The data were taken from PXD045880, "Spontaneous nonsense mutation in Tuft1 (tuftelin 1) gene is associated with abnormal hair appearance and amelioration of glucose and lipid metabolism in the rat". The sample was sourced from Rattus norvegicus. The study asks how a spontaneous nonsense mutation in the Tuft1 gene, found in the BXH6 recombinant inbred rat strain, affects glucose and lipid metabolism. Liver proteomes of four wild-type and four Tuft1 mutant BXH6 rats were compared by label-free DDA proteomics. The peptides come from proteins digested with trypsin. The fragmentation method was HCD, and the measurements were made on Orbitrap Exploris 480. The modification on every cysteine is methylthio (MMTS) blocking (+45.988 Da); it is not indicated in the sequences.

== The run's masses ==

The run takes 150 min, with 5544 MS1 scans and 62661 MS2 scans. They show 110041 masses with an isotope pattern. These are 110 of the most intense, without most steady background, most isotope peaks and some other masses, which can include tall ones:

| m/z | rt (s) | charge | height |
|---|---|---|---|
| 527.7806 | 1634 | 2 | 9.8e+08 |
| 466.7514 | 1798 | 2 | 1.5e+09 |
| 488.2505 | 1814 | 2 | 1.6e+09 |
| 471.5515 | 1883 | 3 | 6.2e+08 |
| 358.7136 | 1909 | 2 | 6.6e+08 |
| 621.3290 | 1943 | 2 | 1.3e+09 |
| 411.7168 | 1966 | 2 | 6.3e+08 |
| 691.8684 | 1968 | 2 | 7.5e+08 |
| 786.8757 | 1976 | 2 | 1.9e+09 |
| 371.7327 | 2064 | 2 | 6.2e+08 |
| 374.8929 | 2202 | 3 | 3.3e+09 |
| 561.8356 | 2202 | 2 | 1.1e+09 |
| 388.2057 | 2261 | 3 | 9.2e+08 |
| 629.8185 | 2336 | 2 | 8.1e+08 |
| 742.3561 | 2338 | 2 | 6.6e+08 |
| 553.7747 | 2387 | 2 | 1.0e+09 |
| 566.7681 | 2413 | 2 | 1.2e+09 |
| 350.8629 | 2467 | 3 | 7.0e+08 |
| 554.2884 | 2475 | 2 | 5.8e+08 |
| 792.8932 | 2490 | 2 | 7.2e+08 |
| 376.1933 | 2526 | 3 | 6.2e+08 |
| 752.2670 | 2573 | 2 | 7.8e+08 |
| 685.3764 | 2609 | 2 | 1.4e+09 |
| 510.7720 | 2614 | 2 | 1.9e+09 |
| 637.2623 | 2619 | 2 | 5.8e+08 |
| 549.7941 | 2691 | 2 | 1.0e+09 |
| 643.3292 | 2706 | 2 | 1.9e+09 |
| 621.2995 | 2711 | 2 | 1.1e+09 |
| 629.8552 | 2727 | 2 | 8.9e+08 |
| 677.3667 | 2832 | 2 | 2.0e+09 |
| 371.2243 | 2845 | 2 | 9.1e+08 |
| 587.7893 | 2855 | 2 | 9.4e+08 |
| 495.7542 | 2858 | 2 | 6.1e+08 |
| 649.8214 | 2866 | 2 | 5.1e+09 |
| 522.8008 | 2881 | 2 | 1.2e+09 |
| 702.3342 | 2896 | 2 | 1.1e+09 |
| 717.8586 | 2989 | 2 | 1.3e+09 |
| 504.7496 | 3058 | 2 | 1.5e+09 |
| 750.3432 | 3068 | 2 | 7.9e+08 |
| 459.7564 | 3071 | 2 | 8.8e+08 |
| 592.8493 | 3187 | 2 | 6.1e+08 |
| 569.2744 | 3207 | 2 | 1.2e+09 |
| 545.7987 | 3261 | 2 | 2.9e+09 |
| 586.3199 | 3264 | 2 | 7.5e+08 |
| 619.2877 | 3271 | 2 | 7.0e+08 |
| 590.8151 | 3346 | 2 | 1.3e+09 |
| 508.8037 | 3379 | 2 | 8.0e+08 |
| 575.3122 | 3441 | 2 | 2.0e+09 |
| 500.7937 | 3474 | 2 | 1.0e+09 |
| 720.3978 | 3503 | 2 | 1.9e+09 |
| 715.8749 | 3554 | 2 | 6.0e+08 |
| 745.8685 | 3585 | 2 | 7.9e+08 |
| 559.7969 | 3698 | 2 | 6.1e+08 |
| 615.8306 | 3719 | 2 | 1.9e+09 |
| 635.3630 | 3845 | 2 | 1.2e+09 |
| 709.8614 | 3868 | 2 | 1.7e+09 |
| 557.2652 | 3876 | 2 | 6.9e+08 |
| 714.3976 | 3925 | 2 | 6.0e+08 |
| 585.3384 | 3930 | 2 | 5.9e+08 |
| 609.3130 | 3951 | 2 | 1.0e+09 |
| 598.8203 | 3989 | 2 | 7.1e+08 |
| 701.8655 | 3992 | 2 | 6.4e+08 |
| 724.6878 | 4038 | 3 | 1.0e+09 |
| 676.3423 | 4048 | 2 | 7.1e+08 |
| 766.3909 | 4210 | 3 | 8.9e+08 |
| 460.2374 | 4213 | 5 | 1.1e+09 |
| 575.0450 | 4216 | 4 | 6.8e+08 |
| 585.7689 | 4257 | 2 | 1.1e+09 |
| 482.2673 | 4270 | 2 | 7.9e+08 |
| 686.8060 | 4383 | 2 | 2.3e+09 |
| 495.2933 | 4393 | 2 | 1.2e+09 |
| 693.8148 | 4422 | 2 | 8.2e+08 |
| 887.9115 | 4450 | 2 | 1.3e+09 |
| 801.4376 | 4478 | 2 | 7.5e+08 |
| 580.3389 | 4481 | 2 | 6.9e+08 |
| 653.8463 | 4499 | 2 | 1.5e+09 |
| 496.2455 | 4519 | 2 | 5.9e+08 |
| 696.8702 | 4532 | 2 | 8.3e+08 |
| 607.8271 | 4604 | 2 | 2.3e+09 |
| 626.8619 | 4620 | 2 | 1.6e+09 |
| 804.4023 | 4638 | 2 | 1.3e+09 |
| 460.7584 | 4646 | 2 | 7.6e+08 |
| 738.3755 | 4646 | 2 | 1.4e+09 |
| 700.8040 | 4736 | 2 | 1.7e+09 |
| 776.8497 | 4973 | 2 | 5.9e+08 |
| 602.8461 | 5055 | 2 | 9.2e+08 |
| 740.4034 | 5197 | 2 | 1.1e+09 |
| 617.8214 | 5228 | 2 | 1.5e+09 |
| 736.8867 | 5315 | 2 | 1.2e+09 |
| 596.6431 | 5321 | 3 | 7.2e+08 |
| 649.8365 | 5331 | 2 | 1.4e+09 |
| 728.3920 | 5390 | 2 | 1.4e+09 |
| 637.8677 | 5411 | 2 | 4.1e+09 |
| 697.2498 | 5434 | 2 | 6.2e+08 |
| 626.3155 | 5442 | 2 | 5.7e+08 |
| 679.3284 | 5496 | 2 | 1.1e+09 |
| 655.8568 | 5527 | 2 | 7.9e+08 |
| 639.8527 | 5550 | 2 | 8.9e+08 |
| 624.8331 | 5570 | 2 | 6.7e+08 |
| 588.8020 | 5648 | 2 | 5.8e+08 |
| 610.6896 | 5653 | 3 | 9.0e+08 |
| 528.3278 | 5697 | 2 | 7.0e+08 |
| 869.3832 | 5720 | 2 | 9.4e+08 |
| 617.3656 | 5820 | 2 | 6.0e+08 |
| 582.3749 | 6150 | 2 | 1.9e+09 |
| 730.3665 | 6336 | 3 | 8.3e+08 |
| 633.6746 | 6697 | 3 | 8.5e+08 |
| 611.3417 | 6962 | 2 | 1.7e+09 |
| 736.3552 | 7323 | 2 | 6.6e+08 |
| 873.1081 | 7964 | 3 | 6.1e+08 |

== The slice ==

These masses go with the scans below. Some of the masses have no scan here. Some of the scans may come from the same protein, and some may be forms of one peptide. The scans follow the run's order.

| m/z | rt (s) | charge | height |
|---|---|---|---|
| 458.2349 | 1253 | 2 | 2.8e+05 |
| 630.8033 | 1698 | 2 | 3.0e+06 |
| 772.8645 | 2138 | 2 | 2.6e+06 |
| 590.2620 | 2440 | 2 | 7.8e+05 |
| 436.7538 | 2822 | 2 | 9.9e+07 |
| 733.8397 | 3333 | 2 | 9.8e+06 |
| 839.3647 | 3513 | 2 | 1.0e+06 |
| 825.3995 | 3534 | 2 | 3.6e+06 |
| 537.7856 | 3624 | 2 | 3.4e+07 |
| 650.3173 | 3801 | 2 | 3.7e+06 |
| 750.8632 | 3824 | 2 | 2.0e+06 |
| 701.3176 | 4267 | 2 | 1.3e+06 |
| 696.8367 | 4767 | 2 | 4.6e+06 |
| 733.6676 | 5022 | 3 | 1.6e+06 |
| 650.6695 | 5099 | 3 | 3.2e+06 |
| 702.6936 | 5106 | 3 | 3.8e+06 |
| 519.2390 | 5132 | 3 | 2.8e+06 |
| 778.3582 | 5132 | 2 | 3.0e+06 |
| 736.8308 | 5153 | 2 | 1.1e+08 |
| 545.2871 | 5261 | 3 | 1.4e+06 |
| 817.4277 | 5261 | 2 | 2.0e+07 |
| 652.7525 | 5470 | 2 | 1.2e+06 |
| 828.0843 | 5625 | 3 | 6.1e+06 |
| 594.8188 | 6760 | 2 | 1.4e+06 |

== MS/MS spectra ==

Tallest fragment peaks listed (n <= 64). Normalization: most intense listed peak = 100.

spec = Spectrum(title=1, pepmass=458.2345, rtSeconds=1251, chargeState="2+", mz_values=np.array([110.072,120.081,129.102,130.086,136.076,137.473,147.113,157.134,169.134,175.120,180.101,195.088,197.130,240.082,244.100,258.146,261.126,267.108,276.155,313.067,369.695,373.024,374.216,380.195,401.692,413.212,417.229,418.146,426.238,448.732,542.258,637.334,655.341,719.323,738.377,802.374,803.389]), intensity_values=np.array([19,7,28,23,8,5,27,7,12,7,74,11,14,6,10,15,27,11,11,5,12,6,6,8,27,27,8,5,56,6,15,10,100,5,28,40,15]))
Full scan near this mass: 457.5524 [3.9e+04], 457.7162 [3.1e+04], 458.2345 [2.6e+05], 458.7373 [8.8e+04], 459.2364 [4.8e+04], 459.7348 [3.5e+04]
Proposed sequence: LM(ox)LEHEK (99%)
From: LIM domain 7 (Lmo7, A0ABK0LP56)
Fragment annotation: 147.113 is y1, 276.155 is y2, 413.212 is y3, 542.258 is y4, 655.341 is y5, 802.374 is y6, 401.692 is y6++, 261.126 is b2, 374.216 is b3, 129.102 is y1-H2O, 130.086 is y1-NH3, 258.146 is y2-H2O, 637.334 is y5-H2O, 738.377 is y6-CH4SO, 369.695 is y6-CH4SO++, 197.130 is b2-CH4SO, 426.238 is precursor-CH4SO++, 267.108 is int. EH, 380.195 is int. LEH, 110.072 is immonium H

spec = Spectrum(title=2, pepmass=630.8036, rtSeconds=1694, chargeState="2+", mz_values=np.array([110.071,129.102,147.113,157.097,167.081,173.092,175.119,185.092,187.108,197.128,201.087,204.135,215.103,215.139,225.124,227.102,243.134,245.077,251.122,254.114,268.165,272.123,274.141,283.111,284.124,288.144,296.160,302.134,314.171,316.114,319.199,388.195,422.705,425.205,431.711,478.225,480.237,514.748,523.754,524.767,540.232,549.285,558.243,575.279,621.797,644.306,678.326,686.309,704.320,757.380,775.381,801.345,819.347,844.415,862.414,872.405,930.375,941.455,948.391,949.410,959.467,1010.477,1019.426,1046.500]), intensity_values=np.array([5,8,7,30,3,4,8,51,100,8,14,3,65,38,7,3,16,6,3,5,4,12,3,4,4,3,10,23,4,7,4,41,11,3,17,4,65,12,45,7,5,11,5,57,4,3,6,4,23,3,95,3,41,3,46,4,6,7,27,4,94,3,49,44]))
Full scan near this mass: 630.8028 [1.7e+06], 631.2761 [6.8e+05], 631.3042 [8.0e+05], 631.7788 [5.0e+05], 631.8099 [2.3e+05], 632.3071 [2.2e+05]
Proposed sequence: DVSPSPETETAK (99%)
From: Microtubule-associated protein 4 (Map4, Q5M7W5)
Fragment annotation: 147.113 is y1, 319.199 is y3, 549.285 is y5, 678.326 is y6, 775.381 is y7, 388.195 is y7++, 862.414 is y8, 431.711 is y8++, 959.467 is y9, 480.237 is y9++, 1046.500 is y10, 523.754 is y10++, 215.103 is b2, 302.134 is b3, 129.102 is y1-H2O, 422.705 is y8-H2O++, 941.455 is y9-H2O, 514.748 is y10-H2O++, 284.124 is b3-H2O, 187.108 is a2, 274.141 is a3, 621.797 is precursor-H2O++, 157.097 is int. SP-CO, 167.081 is int. SP-H2O, 173.092 is int. TA, 185.092 is int. SP, 227.102 is int. PE, 254.114 is int. SPS-H2O, 272.123 is int. SPS
Likely co-fragmented peptide: ELAEDEPSTDR/2 at m/z 631.28, with 175.119 is y1, 243.134 is b2, 314.171 is b3, 478.225 is y4, 558.243 is b5, 575.279 is y5, 704.320 is y6, 819.347 is y7, 948.391 is y8, 1019.426 is y9

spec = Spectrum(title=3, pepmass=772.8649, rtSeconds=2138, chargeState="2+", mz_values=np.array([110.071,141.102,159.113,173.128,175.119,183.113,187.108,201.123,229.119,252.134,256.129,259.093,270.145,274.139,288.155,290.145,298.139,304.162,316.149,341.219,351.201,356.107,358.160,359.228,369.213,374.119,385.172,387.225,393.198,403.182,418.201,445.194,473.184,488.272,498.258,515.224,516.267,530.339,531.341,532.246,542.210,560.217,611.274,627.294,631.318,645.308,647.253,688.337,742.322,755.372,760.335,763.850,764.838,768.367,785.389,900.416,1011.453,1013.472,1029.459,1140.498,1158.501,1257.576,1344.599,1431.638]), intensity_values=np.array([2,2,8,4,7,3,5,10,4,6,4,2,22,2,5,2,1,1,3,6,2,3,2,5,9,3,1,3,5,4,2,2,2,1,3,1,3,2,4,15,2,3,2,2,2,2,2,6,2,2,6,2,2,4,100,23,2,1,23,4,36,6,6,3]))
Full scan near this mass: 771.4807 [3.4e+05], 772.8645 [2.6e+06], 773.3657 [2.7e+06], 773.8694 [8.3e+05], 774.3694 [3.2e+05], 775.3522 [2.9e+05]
Proposed sequence: LSSVEEDPGVNQDR (99%)
From: 3-hydroxy-3-methylglutaryl-coenzyme A reductase (Hmgcr, P51639)
Fragment annotation: 175.119 is y1, 290.145 is y2, 418.201 is y3, 532.246 is y4, 631.318 is y5, 688.337 is y6, 785.389 is y7, 393.198 is y7++, 900.416 is y8, 1029.459 is y9, 1158.501 is y10, 1257.576 is y11, 1344.599 is y12, 1431.638 is y13, 201.123 is b2, 288.155 is b3, 387.225 is b4, 516.267 is b5, 645.308 is b6, 760.335 is b7, 1013.472 is b10, 768.367 is y7-NH3, 1011.453 is y9-H2O, 1140.498 is y10-H2O, 183.113 is b2-H2O, 270.145 is b3-H2O, 369.213 is b4-H2O, 498.258 is b5-H2O, 627.294 is b6-H2O, 742.322 is b7-H2O, 173.128 is a2, 359.228 is a4, 488.272 is a5, 763.850 is precursor-H2O++, 159.113 is int. SV-CO, 187.108 is int. SV, 229.119 is int. VE, 256.129 is int. SSV-H2O, 259.093 is int. EE, 274.139 is int. SSV, 298.139 is int. SVE-H2O, 316.149 is int. SVE, 356.107 is int. EED-H2O, 358.160 is int. VEE, 374.119 is int. EED, 403.182 is int. SSVE, 445.194 is int. SVEE, 473.184 is int. VEED, 611.274 is int. PGVNQD

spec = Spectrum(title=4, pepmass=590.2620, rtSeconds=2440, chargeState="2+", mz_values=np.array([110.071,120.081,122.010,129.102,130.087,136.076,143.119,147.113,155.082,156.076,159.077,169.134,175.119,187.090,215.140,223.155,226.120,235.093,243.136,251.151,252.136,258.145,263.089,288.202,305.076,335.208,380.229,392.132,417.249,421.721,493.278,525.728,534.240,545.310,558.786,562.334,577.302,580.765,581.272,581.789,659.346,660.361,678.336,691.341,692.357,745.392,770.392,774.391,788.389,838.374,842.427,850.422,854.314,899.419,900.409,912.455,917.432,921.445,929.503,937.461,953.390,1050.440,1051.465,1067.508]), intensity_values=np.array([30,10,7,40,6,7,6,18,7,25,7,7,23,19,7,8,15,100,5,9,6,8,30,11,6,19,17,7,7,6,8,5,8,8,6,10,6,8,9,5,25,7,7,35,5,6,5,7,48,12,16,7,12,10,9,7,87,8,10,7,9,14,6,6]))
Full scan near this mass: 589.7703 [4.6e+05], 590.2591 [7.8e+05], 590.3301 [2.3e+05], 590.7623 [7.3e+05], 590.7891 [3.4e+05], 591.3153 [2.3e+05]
Proposed sequence: CLEENQELR (99%)
From: NF-kappa-B essential modulator (Ikbkg, Q6TMG5)
Fragment annotation: 175.119 is y1, 288.202 is y2, 417.249 is y3, 659.346 is y5, 788.389 is y6, 917.432 is y7, 263.089 is b2, 392.132 is b3, 899.419 is y7-H2O, 900.409 is y7-NH3, 122.010 is a1, 235.093 is a2, 215.140 is int. LE-CO, 243.136 is int. LE

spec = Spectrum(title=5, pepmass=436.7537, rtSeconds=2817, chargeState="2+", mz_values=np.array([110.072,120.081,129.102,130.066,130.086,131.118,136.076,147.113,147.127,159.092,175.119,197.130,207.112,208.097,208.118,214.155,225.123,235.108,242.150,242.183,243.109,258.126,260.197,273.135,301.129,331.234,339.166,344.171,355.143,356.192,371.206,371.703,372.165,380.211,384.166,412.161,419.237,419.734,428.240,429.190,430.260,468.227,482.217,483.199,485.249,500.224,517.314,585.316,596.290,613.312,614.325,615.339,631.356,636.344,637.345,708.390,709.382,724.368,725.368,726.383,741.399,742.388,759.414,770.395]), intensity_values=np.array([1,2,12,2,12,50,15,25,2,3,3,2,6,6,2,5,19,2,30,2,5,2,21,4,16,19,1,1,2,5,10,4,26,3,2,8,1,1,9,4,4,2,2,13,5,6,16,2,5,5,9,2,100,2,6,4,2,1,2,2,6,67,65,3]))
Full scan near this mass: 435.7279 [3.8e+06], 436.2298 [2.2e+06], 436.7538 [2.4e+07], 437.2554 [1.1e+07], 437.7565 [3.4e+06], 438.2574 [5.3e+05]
Proposed sequence: LQNWALK (99%)
From: Guanidinoacetate N-methyltransferase (Gamt, P10868)
Fragment annotation: 147.113 is y1, 260.197 is y2, 331.234 is y3, 517.314 is y4, 631.356 is y5, 759.414 is y6, 380.211 is y6++, 242.150 is b2, 356.192 is b3, 613.312 is b5, 129.102 is y1-H2O, 130.086 is y1-NH3, 614.325 is y5-NH3, 742.388 is y6-NH3, 225.123 is b2-NH3, 339.166 is b3-NH3, 708.390 is b6-H2O, 214.155 is a2, 585.316 is a5, 428.240 is precursor-NH3++, 243.109 is int. QN, 258.126 is int. WA, 273.135 is int. NW-CO, 301.129 is int. NW, 371.206 is int. WAL, 372.165 is int. NWA, 429.190 is int. QNW, 485.249 is int. NWAL, 500.224 is int. QNWA, 159.092 is immonium W

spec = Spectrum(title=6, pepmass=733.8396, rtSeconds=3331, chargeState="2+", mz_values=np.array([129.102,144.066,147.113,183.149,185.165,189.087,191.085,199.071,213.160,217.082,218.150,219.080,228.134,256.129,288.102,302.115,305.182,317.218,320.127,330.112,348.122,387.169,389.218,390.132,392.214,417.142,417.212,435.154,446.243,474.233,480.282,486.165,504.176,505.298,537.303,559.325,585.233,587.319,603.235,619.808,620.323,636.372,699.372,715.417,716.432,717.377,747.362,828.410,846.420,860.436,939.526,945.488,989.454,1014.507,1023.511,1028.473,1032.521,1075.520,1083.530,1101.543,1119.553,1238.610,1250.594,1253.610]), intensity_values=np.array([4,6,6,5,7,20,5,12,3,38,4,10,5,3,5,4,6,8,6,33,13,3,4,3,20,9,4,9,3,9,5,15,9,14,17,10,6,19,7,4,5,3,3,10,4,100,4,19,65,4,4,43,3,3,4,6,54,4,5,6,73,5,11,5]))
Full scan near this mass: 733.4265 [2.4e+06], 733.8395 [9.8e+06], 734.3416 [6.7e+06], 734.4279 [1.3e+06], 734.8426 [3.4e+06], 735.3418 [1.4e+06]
Proposed sequence: DTMSSVEPDISSAK (99%)
From: Microtubule-associated protein 4 (Map4, Q5M7W5)
Fragment annotation: 147.113 is y1, 218.150 is y2, 305.182 is y3, 392.214 is y4, 505.298 is y5, 620.323 is y6, 717.377 is y7, 846.420 is y8, 945.488 is y9, 1032.521 is y10, 1119.553 is y11, 1250.594 is y12, 217.082 is b2, 348.122 is b3, 435.154 is b4, 129.102 is y1-H2O, 699.372 is y7-H2O, 828.410 is y8-H2O, 1014.507 is y10-H2O, 1101.543 is y11-H2O, 199.071 is b2-H2O, 330.112 is b3-H2O, 417.142 is b4-H2O, 504.176 is b5-H2O, 189.087 is a2, 320.127 is a3, 191.085 is int. MS-CO, 219.080 is int. MS

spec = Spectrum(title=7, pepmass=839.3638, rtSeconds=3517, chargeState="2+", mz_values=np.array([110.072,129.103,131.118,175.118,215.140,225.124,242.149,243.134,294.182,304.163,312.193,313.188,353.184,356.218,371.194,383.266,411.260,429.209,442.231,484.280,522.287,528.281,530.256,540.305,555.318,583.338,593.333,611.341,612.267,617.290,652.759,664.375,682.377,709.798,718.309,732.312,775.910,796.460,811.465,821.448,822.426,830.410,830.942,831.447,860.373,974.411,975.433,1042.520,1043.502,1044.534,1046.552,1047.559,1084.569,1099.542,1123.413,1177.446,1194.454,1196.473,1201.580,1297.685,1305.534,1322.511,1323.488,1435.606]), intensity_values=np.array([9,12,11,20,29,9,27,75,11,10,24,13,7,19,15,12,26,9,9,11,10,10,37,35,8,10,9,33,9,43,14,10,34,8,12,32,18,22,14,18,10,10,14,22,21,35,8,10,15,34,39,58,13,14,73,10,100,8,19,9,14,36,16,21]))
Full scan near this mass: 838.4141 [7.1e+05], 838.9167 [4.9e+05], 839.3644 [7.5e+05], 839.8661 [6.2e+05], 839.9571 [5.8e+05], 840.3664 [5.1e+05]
Proposed sequence: IELQACNQDSPEER (99%)
From: Insulin receptor (Insr, P15127)
Fragment annotation: 175.118 is y1, 304.163 is y2, 530.256 is y4, 617.290 is y5, 732.312 is y6, 860.373 is y7, 974.411 is y8, 1123.413 is y9, 1194.454 is y10, 1322.511 is y11, 1435.606 is y12, 718.309 is y12++, 243.134 is b2, 356.218 is b3, 484.280 is b4, 555.318 is b5, 1177.446 is y10-NH3, 652.759 is y11-H2O++, 709.798 is y12-NH3++, 225.124 is b2-H2O, 215.140 is a2, 242.149 is int. LQ, 313.188 is int. LQA, 353.184 is int. ELQ-H2O, 371.194 is int. ELQ, 442.231 is int. ELQA

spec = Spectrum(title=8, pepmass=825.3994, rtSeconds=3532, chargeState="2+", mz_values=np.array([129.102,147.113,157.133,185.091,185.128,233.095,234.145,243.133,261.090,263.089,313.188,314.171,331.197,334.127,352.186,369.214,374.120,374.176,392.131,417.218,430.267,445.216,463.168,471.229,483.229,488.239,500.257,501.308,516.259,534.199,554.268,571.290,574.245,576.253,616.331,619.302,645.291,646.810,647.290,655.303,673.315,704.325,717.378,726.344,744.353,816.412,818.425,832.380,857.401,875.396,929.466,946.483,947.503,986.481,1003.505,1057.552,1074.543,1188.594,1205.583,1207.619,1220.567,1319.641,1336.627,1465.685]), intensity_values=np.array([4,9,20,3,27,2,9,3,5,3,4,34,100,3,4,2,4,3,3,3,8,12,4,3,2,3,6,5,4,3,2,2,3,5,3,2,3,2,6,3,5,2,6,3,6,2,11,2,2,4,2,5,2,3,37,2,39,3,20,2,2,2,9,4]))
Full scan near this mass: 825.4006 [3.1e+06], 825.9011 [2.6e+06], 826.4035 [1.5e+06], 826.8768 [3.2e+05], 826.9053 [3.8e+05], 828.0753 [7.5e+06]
Proposed sequence: ALEMMAGQTTDAVPSK (99%)
From: Microtubule-associated protein 4 (Map4, Q5M7W5)
Fragment annotation: 147.113 is y1, 234.145 is y2, 331.197 is y3, 430.267 is y4, 501.308 is y5, 616.331 is y6, 717.378 is y7, 818.425 is y8, 946.483 is y9, 1003.505 is y10, 1074.543 is y11, 1205.583 is y12, 1336.627 is y13, 185.128 is b2, 314.171 is b3, 445.216 is b4, 576.253 is b5, 647.290 is b6, 129.102 is y1-H2O, 313.188 is y3-H2O, 929.466 is y9-NH3, 986.481 is y10-NH3, 157.133 is a2, 417.218 is a4, 185.091 is int. PS, 233.095 is int. EM-CO, 243.133 is int. LE, 261.090 is int. EM, 263.089 is int. MM, 334.127 is int. MMA, 374.120 is int. EMM-H2O, 374.176 is int. LEM, 392.131 is int. EMM, 463.168 is int. EMMA

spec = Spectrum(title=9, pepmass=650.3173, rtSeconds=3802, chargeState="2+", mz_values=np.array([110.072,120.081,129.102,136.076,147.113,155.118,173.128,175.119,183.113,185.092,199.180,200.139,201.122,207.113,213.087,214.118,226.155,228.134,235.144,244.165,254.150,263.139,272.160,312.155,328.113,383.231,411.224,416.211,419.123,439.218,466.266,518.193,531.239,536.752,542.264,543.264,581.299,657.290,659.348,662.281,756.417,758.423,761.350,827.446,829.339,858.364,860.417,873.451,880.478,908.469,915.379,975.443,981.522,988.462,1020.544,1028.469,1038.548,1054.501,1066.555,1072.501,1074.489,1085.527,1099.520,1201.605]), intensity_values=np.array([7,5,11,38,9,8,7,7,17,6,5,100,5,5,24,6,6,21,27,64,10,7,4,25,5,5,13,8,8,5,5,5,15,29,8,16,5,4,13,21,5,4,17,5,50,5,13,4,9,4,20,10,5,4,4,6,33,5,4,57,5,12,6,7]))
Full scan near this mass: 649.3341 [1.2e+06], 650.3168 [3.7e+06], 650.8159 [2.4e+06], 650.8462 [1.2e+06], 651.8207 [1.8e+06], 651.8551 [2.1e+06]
Proposed sequence: LSALGCQSGYVR (99%)
From: Kaptin (Actin binding protein) (Predicted), isoform CRA_a (Kptn, B2RYG4)
Fragment annotation: 175.119 is y1, 581.299 is y5, 858.364 is y7, 915.379 is y8, 1028.469 is y9, 1099.520 is y10, 201.122 is b2, 272.160 is b3, 183.113 is b2-H2O, 254.150 is b3-H2O, 173.128 is a2, 244.165 is a3, 136.076 is immonium Y

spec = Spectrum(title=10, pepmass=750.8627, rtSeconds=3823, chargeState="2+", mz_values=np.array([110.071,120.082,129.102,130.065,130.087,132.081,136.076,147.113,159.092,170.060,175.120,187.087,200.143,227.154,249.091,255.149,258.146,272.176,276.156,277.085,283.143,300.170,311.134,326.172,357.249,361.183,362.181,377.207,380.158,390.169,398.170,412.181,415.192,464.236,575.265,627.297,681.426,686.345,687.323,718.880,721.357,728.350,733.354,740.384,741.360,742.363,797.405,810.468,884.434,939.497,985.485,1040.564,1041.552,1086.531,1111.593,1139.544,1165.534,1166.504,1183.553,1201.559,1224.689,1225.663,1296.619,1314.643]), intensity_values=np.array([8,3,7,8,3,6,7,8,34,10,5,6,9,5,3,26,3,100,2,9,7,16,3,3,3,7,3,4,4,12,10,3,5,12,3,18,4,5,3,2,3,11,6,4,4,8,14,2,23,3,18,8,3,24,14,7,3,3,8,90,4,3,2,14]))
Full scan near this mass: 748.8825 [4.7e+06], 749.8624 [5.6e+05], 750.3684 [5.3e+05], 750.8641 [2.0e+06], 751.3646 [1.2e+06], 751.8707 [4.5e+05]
Proposed sequence: WIDTTSGIYSTEK (99%)
From: LIM domain 7 (Lmo7, A0ABK0LP56)
Fragment annotation: 147.113 is y1, 276.156 is y2, 377.207 is y3, 464.236 is y4, 627.297 is y5, 740.384 is y6, 797.405 is y7, 884.434 is y8, 985.485 is y9, 1086.531 is y10, 1201.559 is y11, 1314.643 is y12, 300.170 is b2, 129.102 is y1-H2O, 130.087 is y1-NH3, 258.146 is y2-H2O, 362.181 is y6-NH3++, 1183.553 is y11-H2O, 1296.619 is y12-H2O, 272.176 is a2, 136.076 is immonium Y, 159.092 is immonium W

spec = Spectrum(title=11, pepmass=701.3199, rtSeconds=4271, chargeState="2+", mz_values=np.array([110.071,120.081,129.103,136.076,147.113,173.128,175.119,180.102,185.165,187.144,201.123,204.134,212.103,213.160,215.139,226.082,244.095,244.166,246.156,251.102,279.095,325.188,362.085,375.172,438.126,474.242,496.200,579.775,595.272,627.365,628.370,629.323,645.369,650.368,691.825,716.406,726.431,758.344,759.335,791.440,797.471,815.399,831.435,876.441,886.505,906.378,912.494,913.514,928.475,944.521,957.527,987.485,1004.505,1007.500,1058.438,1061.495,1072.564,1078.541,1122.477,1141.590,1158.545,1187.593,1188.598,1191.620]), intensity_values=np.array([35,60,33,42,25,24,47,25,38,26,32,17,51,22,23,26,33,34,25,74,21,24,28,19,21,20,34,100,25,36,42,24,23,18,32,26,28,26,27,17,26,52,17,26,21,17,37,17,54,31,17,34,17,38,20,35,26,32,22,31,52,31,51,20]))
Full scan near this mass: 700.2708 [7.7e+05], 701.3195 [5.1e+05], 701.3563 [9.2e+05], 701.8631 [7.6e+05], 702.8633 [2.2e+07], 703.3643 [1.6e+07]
Proposed sequence: ENPCDAVVFHPK (99%)
From: Porphobilinogen deaminase (Hmbs, P19356)
Fragment annotation: 147.113 is y1, 244.166 is y2, 627.365 is y5, 726.431 is y6, 797.471 is y7, 912.494 is y8, 1061.495 is y9, 1158.545 is y10, 579.775 is y10++, 244.095 is b2, 129.103 is y1-H2O, 226.082 is b2-H2O, 362.085 is int. PCD, 110.071 is immonium H, 120.081 is immonium F

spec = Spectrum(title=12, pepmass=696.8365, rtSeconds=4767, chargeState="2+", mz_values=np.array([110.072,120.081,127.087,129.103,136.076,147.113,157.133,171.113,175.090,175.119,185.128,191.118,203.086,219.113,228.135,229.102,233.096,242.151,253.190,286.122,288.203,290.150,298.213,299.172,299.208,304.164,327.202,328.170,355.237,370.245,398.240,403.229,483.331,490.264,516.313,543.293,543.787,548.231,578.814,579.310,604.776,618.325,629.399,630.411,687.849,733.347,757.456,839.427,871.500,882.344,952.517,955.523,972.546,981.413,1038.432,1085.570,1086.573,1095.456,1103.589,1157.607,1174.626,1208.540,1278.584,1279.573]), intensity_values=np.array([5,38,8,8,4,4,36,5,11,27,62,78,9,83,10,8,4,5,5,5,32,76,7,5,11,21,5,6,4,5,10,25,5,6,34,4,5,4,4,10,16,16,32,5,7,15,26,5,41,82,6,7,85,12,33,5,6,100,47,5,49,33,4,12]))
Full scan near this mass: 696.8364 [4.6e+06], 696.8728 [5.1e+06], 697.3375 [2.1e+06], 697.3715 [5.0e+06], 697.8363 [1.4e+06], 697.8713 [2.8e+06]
Proposed sequence: IALGGVCDQSDIR (99%)
From: Lon protease homolog 2, peroxisomal (Lonp2, Q3MIB4)
Fragment annotation: 175.119 is y1, 288.203 is y2, 403.229 is y3, 490.264 is y4, 618.325 is y5, 733.347 is y6, 882.344 is y7, 981.413 is y8, 1038.432 is y9, 1095.456 is y10, 548.231 is y10++, 1208.540 is y11, 604.776 is y11++, 1279.573 is y12, 185.128 is b2, 298.213 is b3, 355.237 is b4, 157.133 is a2, 228.135 is int. LGG, 242.151 is int. ALG, 299.172 is int. ALGG, 327.202 is int. LGGV

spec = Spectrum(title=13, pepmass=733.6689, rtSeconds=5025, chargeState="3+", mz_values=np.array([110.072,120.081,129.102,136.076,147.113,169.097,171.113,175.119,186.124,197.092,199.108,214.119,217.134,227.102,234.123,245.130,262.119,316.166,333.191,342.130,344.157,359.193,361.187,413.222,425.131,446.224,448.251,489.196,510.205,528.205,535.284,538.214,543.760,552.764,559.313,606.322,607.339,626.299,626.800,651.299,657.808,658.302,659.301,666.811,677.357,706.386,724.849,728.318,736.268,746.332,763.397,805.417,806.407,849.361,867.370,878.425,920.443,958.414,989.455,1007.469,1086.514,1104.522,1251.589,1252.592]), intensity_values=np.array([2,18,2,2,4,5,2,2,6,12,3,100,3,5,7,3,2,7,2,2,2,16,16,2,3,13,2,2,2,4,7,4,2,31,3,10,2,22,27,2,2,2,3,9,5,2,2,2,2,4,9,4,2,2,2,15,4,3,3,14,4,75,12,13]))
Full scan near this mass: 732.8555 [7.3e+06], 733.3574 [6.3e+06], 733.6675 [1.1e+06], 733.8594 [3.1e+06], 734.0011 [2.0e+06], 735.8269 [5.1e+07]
Proposed sequence: IGCFALSEPGNGSDAGAASTTAR (99%)
From: Short-chain specific acyl-CoA dehydrogenase, mitochondrial (Acads, P15651)
Fragment annotation: 175.119 is y1, 448.251 is y4, 535.284 is y5, 606.322 is y6, 677.357 is y7, 805.417 is y9, 920.443 is y10, 1007.469 is y11, 666.811 is y15++, 171.113 is b2, 538.214 is b5, 651.299 is b6, 867.370 is b8, 989.455 is y11-H2O, 657.808 is y15-H2O++, 658.302 is y15-NH3++, 849.361 is b8-H2O, 120.081 is immonium F

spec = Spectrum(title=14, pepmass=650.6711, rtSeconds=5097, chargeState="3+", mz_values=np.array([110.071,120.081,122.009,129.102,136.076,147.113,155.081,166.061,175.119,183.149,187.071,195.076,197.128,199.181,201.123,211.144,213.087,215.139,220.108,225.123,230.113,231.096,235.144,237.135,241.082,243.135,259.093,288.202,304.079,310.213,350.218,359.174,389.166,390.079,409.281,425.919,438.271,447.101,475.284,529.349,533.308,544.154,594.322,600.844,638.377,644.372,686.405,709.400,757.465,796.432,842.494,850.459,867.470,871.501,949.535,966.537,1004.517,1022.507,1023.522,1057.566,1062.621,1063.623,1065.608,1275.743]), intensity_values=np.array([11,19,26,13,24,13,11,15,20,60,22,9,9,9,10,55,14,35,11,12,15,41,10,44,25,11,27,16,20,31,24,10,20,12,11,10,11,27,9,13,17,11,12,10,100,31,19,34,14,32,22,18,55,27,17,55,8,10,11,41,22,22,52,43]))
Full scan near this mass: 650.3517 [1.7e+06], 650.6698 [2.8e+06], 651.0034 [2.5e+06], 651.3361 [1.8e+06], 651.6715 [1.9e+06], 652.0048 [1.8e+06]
Proposed sequence: EECGPLPIVVASPHGALSK (99%)
From: Small ribosomal subunit protein uS5m (Mrps5, D3ZYT2)
Fragment annotation: 147.113 is y1, 475.284 is y5, 709.400 is y7, 796.432 is y8, 867.470 is y9, 966.537 is y10, 1065.608 is y11, 533.308 is y11++, 1275.743 is y13, 638.377 is y13++, 259.093 is b2, 129.102 is y1-H2O, 201.123 is y4-NH3++, 686.405 is y14-NH3++, 241.082 is b2-H2O, 390.079 is b3-H2O, 447.101 is b4-H2O, 544.154 is b5-H2O, 231.096 is a2, 155.081 is int. GP, 183.149 is int. PL-CO, 211.144 is int. PL, 304.079 is int. CGP, 310.213 is int. PIV, 409.281 is int. PIVV, 110.071 is immonium H

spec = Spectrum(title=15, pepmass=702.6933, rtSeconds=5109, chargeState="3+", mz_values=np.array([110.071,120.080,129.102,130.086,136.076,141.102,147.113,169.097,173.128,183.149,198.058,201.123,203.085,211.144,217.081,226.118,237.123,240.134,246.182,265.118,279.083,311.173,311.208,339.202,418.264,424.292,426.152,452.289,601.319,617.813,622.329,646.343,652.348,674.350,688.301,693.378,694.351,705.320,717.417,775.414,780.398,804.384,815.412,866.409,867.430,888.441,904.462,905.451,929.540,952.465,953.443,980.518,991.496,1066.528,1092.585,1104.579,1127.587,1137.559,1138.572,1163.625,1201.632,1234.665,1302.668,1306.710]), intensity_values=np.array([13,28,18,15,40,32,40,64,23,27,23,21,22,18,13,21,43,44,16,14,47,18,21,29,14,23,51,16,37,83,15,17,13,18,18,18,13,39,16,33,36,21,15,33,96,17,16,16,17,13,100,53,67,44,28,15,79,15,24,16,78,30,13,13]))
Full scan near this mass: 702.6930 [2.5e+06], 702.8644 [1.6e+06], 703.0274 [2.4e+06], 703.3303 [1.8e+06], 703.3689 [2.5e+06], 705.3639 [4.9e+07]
Proposed sequence: VTEFNNVTPLSEEEVASIK (99%)
From: Microtubule-associated protein 4 (Map4, Q5M7W5)
Fragment annotation: 147.113 is y1, 418.264 is y4, 775.414 is y7, 904.462 is y8, 991.496 is y9, 1104.579 is y10, 1201.632 is y11, 601.319 is y11++, 1302.668 is y12, 201.123 is b2, 705.320 is b6, 804.384 is b7, 129.102 is y1-H2O, 130.086 is y1-NH3, 173.128 is a2, 120.080 is immonium F
Likely co-fragmented peptide: M(ox)MFLSSATAFQR/2 at m/z 703.33, with 279.083 is b2, 426.152 is b3, 622.329 is y5, 780.398 is y7, 867.430 is y8, 980.518 is y9, 1127.587 is y10

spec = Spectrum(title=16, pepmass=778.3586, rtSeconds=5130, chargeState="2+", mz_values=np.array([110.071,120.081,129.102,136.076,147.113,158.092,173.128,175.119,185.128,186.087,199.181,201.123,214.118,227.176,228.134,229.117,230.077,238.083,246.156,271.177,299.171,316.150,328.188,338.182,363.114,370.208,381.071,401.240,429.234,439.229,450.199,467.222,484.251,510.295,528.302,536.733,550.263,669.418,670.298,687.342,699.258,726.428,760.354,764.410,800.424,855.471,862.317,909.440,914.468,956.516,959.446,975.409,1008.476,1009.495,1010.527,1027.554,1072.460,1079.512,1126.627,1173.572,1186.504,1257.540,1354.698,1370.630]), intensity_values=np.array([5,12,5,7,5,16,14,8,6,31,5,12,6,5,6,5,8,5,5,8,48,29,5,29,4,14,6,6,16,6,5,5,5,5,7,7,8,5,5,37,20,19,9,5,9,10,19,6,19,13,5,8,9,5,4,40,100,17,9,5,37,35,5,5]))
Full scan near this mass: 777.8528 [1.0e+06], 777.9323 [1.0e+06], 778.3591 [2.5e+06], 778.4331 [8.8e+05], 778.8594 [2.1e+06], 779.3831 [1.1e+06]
Proposed sequence: NALANPLYCPDYR (99%)
From: Cytochrome b-c1 complex subunit 2, mitochondrial (Uqcrc2, P32551)
Fragment annotation: 175.119 is y1, 338.182 is y2, 550.263 is y4, 699.258 is y5, 862.317 is y6, 975.409 is y7, 1072.460 is y8, 536.733 is y8++, 1186.504 is y9, 1257.540 is y10, 1370.630 is y11, 186.087 is b2, 299.171 is b3, 370.208 is b4, 484.251 is b5, 467.222 is b5-NH3, 158.092 is a2, 271.177 is a3, 185.128 is int. AL, 136.076 is immonium Y

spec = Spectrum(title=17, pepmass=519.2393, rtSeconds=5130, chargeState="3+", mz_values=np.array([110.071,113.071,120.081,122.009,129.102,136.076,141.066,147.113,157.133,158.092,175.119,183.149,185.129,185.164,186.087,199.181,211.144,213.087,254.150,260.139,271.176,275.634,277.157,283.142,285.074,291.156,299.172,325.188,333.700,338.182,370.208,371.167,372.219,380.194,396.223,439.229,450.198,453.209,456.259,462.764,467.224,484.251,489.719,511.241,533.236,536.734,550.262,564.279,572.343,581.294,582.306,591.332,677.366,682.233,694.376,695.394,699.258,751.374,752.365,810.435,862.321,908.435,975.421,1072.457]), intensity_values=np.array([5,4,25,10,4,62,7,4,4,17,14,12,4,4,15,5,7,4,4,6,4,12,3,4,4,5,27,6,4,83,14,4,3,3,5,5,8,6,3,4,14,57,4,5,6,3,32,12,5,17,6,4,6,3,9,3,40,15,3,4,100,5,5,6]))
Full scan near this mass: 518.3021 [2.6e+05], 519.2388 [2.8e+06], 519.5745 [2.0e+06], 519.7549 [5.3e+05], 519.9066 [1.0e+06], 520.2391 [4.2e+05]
Same neutral mass as scan 16, in a different charge state and at about the same time. Recurring here: scan 16's b5, y1, y2, y4, y5, y6, y8 and y8++.
Proposed sequence: NALANPLYCPDYR (99%)
From: Cytochrome b-c1 complex subunit 2, mitochondrial (Uqcrc2, P32551)
Fragment annotation: 175.119 is y1, 338.182 is y2, 453.209 is y3, 550.262 is y4, 275.634 is y4++, 699.258 is y5, 862.321 is y6, 1072.457 is y8, 536.734 is y8++, 186.087 is b2, 299.172 is b3, 370.208 is b4, 484.251 is b5, 533.236 is y4-NH3, 682.233 is y5-NH3, 467.224 is b5-NH3, 564.279 is b6-NH3, 677.366 is b7-NH3, 158.092 is a2, 271.176 is a3, 456.259 is a5, 157.133 is int. AL-CO, 183.149 is int. PL-CO, 185.129 is int. AL, 211.144 is int. PL, 213.087 is int. PD, 277.157 is int. LY, 283.142 is int. ANP, 325.188 is int. NPL, 396.223 is int. LANP, 136.076 is immonium Y

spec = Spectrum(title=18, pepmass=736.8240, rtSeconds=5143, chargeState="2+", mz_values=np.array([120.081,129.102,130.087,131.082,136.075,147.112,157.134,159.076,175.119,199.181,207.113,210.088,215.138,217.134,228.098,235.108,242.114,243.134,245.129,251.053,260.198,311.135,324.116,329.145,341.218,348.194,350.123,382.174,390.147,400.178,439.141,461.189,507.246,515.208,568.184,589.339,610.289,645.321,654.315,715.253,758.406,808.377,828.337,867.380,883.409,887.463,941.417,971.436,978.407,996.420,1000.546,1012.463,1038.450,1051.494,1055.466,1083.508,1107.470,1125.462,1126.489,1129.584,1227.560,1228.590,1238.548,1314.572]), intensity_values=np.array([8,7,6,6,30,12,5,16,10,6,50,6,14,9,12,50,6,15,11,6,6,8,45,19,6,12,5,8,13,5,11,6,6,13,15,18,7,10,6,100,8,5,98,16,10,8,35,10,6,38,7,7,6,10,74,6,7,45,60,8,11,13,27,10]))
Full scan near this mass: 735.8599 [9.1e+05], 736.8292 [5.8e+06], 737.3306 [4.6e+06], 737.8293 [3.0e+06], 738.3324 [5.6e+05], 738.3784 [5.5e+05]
Proposed sequence: ASSTANLIFEDCR (90%)
From: Short-chain specific acyl-CoA dehydrogenase, mitochondrial (Acads, P15651)
Fragment annotation: 175.119 is y1, 324.116 is y2, 439.141 is y3, 568.184 is y4, 715.253 is y5, 828.337 is y6, 941.417 is y7, 1055.466 is y8, 1126.489 is y9, 1227.560 is y10, 1314.572 is y11, 159.076 is b2, 645.321 is b7, 758.406 is b8, 1038.450 is y8-NH3, 228.098 is b3-H2O, 329.145 is b4-H2O, 400.178 is b5-H2O, 515.208 is b6-NH3, 887.463 is b9-H2O, 131.082 is a2, 341.218 is int. NLI, 120.081 is immonium F

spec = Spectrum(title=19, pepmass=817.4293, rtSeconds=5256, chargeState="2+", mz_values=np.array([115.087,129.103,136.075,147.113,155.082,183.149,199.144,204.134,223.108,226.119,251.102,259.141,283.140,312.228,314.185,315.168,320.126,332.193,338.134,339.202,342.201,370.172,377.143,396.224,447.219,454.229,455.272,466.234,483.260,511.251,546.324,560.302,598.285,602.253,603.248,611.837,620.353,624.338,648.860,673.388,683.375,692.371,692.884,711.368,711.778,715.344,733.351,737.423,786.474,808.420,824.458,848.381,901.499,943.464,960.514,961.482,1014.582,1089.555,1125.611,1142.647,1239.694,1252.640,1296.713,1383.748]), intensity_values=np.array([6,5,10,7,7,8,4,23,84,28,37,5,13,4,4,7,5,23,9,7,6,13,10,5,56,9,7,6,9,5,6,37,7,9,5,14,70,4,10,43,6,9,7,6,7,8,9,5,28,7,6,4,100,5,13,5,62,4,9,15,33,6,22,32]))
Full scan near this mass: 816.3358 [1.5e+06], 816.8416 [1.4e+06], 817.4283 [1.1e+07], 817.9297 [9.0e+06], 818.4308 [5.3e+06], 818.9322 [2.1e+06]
Proposed sequence: SYSGPQIDILIDQGK (99%)
From: S-formylglutathione hydrolase (Esd, B0BNE5)
Fragment annotation: 147.113 is y1, 204.134 is y2, 332.193 is y3, 447.219 is y4, 560.302 is y5, 673.388 is y6, 786.474 is y7, 901.499 is y8, 1014.582 is y9, 1142.647 is y10, 1239.694 is y11, 620.353 is y11++, 1296.713 is y12, 648.860 is y12++, 1383.748 is y13, 692.371 is y13++, 251.102 is b2, 338.134 is b3, 733.351 is b7, 848.381 is b8, 129.103 is y1-H2O, 315.168 is y3-NH3, 1125.611 is y10-NH3, 611.837 is y11-NH3++, 683.375 is y13-H2O++, 320.126 is b3-H2O, 377.143 is b4-H2O, 602.253 is b6-H2O, 715.344 is b7-H2O, 223.108 is a2, 808.420 is precursor-H2O++, 155.082 is int. GP, 226.119 is int. PQ, 283.140 is int. GPQ, 339.202 is int. PQI, 342.201 is int. IDI, 370.172 is int. SGPQ, 396.224 is int. GPQI, 454.229 is int. PQID, 136.075 is immonium Y

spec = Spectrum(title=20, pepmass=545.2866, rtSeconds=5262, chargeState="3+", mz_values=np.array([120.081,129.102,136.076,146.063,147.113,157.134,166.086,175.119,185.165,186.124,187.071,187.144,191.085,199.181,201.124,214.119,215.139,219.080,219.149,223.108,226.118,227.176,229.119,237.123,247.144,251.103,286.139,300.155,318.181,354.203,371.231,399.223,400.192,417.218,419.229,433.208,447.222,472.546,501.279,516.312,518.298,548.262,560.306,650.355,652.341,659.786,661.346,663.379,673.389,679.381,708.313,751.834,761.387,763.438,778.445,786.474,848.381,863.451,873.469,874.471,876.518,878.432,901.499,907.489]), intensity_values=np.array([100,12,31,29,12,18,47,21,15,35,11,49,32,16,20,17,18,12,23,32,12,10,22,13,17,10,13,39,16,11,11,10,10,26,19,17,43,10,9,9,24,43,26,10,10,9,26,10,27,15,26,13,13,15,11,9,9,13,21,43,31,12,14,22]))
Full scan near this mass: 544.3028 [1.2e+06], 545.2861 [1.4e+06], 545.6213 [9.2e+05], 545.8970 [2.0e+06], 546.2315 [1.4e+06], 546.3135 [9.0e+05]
The same neutral mass as scan 19, in a different charge state and at about the same time. Shared peaks include scan 19's b2, b8, y1, y4, y5, y6, y7 and y8.
Proposed sequence: SYSGPQIDILIDQGK (99%)
From: S-formylglutathione hydrolase (Esd, B0BNE5)
Fragment annotation: 147.113 is y1, 447.222 is y4, 560.306 is y5, 673.389 is y6, 786.474 is y7, 901.499 is y8, 251.103 is b2, 848.381 is b8, 129.102 is y1-H2O, 186.124 is y2-H2O, 223.108 is a2, 136.076 is immonium Y

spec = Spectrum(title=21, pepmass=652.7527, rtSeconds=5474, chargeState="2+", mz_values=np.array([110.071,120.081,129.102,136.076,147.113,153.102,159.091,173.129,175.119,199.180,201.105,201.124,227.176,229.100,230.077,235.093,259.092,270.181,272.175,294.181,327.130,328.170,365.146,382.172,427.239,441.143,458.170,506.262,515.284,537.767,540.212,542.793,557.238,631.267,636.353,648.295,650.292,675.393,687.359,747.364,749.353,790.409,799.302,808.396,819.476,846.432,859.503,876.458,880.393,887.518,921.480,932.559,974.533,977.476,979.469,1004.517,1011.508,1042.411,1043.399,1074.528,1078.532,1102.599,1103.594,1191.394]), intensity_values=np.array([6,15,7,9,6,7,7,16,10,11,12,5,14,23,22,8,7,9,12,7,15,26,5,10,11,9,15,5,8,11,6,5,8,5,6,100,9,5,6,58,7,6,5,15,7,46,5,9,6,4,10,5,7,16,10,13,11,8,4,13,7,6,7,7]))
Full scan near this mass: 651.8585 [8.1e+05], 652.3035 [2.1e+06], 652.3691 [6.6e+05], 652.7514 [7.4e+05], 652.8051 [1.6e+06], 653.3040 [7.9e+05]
Proposed sequence: ICGWNYECPK (90%)
From: 3-hydroxy-3-methylglutaryl-coenzyme A reductase (Hmgcr, P51639)
Fragment annotation: 147.113 is y1, 799.302 is y6, 1042.411 is y8, 1191.394 is y9, 129.102 is y1-H2O, 235.093 is a2, 136.076 is immonium Y, 159.091 is immonium W
Likely co-fragmented peptide: DNPMVVPLCNR/2 at m/z 652.30, with 175.119 is y1, 230.077 is b2, 327.130 is b3, 458.170 is b4, 557.238 is b5, 648.295 is y5, 747.364 is y6, 846.432 is y7, 977.476 is y8, 1074.528 is y9

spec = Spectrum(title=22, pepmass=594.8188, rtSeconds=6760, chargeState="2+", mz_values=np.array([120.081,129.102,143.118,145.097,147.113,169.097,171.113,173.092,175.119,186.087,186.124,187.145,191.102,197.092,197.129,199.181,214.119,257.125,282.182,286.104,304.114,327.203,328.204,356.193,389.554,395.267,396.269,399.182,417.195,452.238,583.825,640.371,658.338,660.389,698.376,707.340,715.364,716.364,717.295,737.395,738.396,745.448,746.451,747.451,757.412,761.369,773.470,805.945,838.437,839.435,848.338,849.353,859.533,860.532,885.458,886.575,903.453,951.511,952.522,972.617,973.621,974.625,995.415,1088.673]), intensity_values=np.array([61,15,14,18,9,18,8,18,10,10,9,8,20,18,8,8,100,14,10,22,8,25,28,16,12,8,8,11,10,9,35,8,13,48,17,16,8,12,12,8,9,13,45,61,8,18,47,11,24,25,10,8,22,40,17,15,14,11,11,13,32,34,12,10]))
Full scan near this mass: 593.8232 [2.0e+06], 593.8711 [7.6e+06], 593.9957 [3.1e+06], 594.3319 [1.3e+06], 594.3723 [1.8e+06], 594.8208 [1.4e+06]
Proposed sequence: GGAAVVLEGMLTA (90%)
From: Phenazine biosynthesis-like domain-containing protein (Pbld, Q68G31)
Fragment annotation: 191.102 is y2, 186.087 is b3, 257.125 is b4, 356.193 is b5, 885.458 is b10, 173.092 is y2-H2O, 716.364 is y7-H2O

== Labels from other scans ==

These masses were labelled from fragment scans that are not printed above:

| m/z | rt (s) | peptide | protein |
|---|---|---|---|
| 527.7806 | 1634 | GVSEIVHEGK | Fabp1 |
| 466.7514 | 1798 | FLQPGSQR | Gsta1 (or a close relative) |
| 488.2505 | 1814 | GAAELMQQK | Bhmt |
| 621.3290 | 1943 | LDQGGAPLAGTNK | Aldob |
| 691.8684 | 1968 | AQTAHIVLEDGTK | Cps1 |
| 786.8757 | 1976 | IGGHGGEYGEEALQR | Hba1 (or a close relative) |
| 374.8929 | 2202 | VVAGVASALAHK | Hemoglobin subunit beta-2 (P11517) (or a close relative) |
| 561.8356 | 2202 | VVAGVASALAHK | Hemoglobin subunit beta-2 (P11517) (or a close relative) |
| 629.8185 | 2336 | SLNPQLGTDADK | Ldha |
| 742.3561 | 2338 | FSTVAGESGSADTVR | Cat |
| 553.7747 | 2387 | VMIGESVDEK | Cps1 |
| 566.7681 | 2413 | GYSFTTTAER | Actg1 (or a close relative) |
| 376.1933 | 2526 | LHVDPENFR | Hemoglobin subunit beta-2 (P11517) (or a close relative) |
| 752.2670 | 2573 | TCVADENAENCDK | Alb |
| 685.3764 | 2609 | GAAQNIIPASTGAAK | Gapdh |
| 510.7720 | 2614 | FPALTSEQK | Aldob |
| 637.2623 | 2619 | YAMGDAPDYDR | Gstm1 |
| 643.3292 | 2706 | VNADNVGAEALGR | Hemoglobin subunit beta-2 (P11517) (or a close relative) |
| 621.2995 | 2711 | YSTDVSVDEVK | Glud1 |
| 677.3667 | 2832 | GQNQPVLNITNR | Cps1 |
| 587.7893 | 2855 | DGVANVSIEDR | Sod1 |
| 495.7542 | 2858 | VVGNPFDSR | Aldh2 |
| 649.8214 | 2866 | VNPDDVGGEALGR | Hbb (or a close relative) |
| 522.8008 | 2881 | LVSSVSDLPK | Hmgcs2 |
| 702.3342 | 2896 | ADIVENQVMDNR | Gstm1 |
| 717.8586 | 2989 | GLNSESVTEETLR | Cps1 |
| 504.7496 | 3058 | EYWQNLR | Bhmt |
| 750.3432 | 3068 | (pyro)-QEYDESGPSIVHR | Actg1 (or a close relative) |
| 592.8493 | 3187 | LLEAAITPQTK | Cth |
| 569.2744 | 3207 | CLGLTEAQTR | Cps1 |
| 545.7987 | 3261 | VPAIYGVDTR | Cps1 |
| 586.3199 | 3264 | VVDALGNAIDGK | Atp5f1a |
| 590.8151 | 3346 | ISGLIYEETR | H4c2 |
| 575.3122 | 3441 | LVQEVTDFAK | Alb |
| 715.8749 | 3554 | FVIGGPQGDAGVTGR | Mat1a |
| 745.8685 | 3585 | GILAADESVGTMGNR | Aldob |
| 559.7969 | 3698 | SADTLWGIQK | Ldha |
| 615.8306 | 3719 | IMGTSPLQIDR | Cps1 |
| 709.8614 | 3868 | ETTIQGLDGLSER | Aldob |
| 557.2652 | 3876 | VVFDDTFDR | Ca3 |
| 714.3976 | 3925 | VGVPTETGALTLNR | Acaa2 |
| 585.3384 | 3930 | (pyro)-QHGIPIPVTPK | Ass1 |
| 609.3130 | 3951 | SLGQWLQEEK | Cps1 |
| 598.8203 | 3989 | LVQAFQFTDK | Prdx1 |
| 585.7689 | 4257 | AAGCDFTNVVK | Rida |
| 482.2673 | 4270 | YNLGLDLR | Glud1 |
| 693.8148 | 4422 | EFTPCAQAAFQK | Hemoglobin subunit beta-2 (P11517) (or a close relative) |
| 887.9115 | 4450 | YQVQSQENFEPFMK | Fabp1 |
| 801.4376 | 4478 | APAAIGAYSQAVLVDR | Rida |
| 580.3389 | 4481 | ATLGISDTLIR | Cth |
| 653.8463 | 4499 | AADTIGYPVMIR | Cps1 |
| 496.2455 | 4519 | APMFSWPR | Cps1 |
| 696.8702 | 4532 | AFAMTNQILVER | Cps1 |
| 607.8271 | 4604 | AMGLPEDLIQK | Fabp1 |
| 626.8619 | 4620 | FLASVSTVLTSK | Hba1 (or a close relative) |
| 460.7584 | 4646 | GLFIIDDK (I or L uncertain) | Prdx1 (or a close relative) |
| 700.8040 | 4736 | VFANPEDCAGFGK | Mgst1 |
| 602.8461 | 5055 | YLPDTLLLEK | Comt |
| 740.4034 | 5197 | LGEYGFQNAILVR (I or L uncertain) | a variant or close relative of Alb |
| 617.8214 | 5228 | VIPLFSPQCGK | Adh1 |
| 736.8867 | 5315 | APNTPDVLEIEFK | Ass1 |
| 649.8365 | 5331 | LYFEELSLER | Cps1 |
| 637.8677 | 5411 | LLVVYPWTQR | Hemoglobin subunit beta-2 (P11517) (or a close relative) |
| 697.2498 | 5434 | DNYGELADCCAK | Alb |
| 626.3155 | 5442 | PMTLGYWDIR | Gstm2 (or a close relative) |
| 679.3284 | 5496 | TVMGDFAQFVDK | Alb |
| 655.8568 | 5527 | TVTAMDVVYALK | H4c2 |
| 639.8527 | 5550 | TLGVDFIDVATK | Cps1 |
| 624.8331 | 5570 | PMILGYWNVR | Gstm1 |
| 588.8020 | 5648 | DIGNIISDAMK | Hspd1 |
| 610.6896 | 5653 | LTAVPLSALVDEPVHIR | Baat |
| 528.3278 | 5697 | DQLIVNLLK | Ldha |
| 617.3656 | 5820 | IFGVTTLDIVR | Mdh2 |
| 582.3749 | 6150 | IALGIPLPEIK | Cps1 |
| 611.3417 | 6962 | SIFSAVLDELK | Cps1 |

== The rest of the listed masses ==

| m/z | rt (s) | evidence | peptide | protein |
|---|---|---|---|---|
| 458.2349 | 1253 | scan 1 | LM(ox)LEHEK | Lmo7 |
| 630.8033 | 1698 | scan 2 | DVSPSPETETAK | Map4 |
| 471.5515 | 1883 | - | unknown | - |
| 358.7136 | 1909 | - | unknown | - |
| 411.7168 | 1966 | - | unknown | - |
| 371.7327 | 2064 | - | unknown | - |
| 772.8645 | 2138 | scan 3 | LSSVEEDPGVNQDR | Hmgcr |
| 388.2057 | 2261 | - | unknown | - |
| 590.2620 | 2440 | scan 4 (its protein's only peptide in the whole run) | CLEENQELR | Ikbkg (rests on one peptide) |
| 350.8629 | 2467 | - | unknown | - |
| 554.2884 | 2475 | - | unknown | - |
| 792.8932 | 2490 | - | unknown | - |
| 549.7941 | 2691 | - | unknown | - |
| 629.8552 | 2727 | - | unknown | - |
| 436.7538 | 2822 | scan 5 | LQNWALK | Gamt |
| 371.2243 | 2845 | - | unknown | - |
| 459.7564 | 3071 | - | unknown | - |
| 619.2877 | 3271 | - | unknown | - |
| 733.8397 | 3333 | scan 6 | DTMSSVEPDISSAK | Map4 |
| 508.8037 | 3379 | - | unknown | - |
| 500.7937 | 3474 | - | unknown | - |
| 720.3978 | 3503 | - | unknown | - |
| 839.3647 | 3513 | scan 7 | IELQACNQDSPEER | Insr |
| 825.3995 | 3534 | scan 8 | ALEMMAGQTTDAVPSK | Map4 |
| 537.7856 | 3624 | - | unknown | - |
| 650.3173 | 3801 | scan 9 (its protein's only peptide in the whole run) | LSALGCQSGYVR | Kptn (rests on one peptide) |
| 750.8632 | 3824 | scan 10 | WIDTTSGIYSTEK | Lmo7 |
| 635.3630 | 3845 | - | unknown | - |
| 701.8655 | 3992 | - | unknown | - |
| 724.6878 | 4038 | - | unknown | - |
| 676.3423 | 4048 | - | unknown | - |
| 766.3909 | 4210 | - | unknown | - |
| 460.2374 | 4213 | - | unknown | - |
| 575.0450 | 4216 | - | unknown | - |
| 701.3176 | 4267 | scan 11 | ENPCDAVVFHPK | Hmbs |
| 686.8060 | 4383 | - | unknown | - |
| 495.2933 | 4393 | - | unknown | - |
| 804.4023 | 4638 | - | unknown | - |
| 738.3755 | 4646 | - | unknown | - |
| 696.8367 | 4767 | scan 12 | IALGGVCDQSDIR | Lonp2 |
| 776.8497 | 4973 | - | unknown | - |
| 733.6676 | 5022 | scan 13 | IGCFALSEPGNGSDAGAASTTAR | Acads |
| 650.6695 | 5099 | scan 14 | EECGPLPIVVASPHGALSK | Mrps5 |
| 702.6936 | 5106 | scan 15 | VTEFNNVTPLSEEEVASIK | Map4 |
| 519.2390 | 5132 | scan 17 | NALANPLYCPDYR | Uqcrc2 |
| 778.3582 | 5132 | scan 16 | NALANPLYCPDYR | Uqcrc2 |
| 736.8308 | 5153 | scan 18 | ASSTANLIFEDCR | Acads |
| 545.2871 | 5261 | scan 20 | SYSGPQIDILIDQGK | Esd |
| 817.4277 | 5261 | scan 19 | SYSGPQIDILIDQGK | Esd |
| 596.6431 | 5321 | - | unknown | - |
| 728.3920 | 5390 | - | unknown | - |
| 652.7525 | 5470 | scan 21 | ICGWNYECPK | Hmgcr |
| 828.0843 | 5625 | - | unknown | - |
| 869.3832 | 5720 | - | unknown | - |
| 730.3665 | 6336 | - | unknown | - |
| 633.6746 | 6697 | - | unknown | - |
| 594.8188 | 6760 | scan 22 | GGAAVVLEGMLTA | Pbld |
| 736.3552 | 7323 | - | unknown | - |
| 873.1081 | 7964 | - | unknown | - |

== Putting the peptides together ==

- Scans 1 and 10: 2 peptides of LIM domain 7 (Lmo7, A0ABK0LP56). These scans cover residues 1161-1173 and 1369-1375 of its 1729 residues.
- Scans 2, 6, 8 and 15: 4 peptides of Microtubule-associated protein 4 (Map4, Q5M7W5). These scans cover residues 240-255, 320-333 and 499-529 of its 1057 residues.
- Scans 3 and 21: 2 peptides of 3-hydroxy-3-methylglutaryl-coenzyme A reductase (Hmgcr, P51639). These scans cover residues 43-52 and 382-395 of its 887 residues.
- Scans 13 and 18: 2 peptides of Short-chain specific acyl-CoA dehydrogenase, mitochondrial (Acads, P15651). These scans cover residues 149-171 and 235-247 of its 412 residues.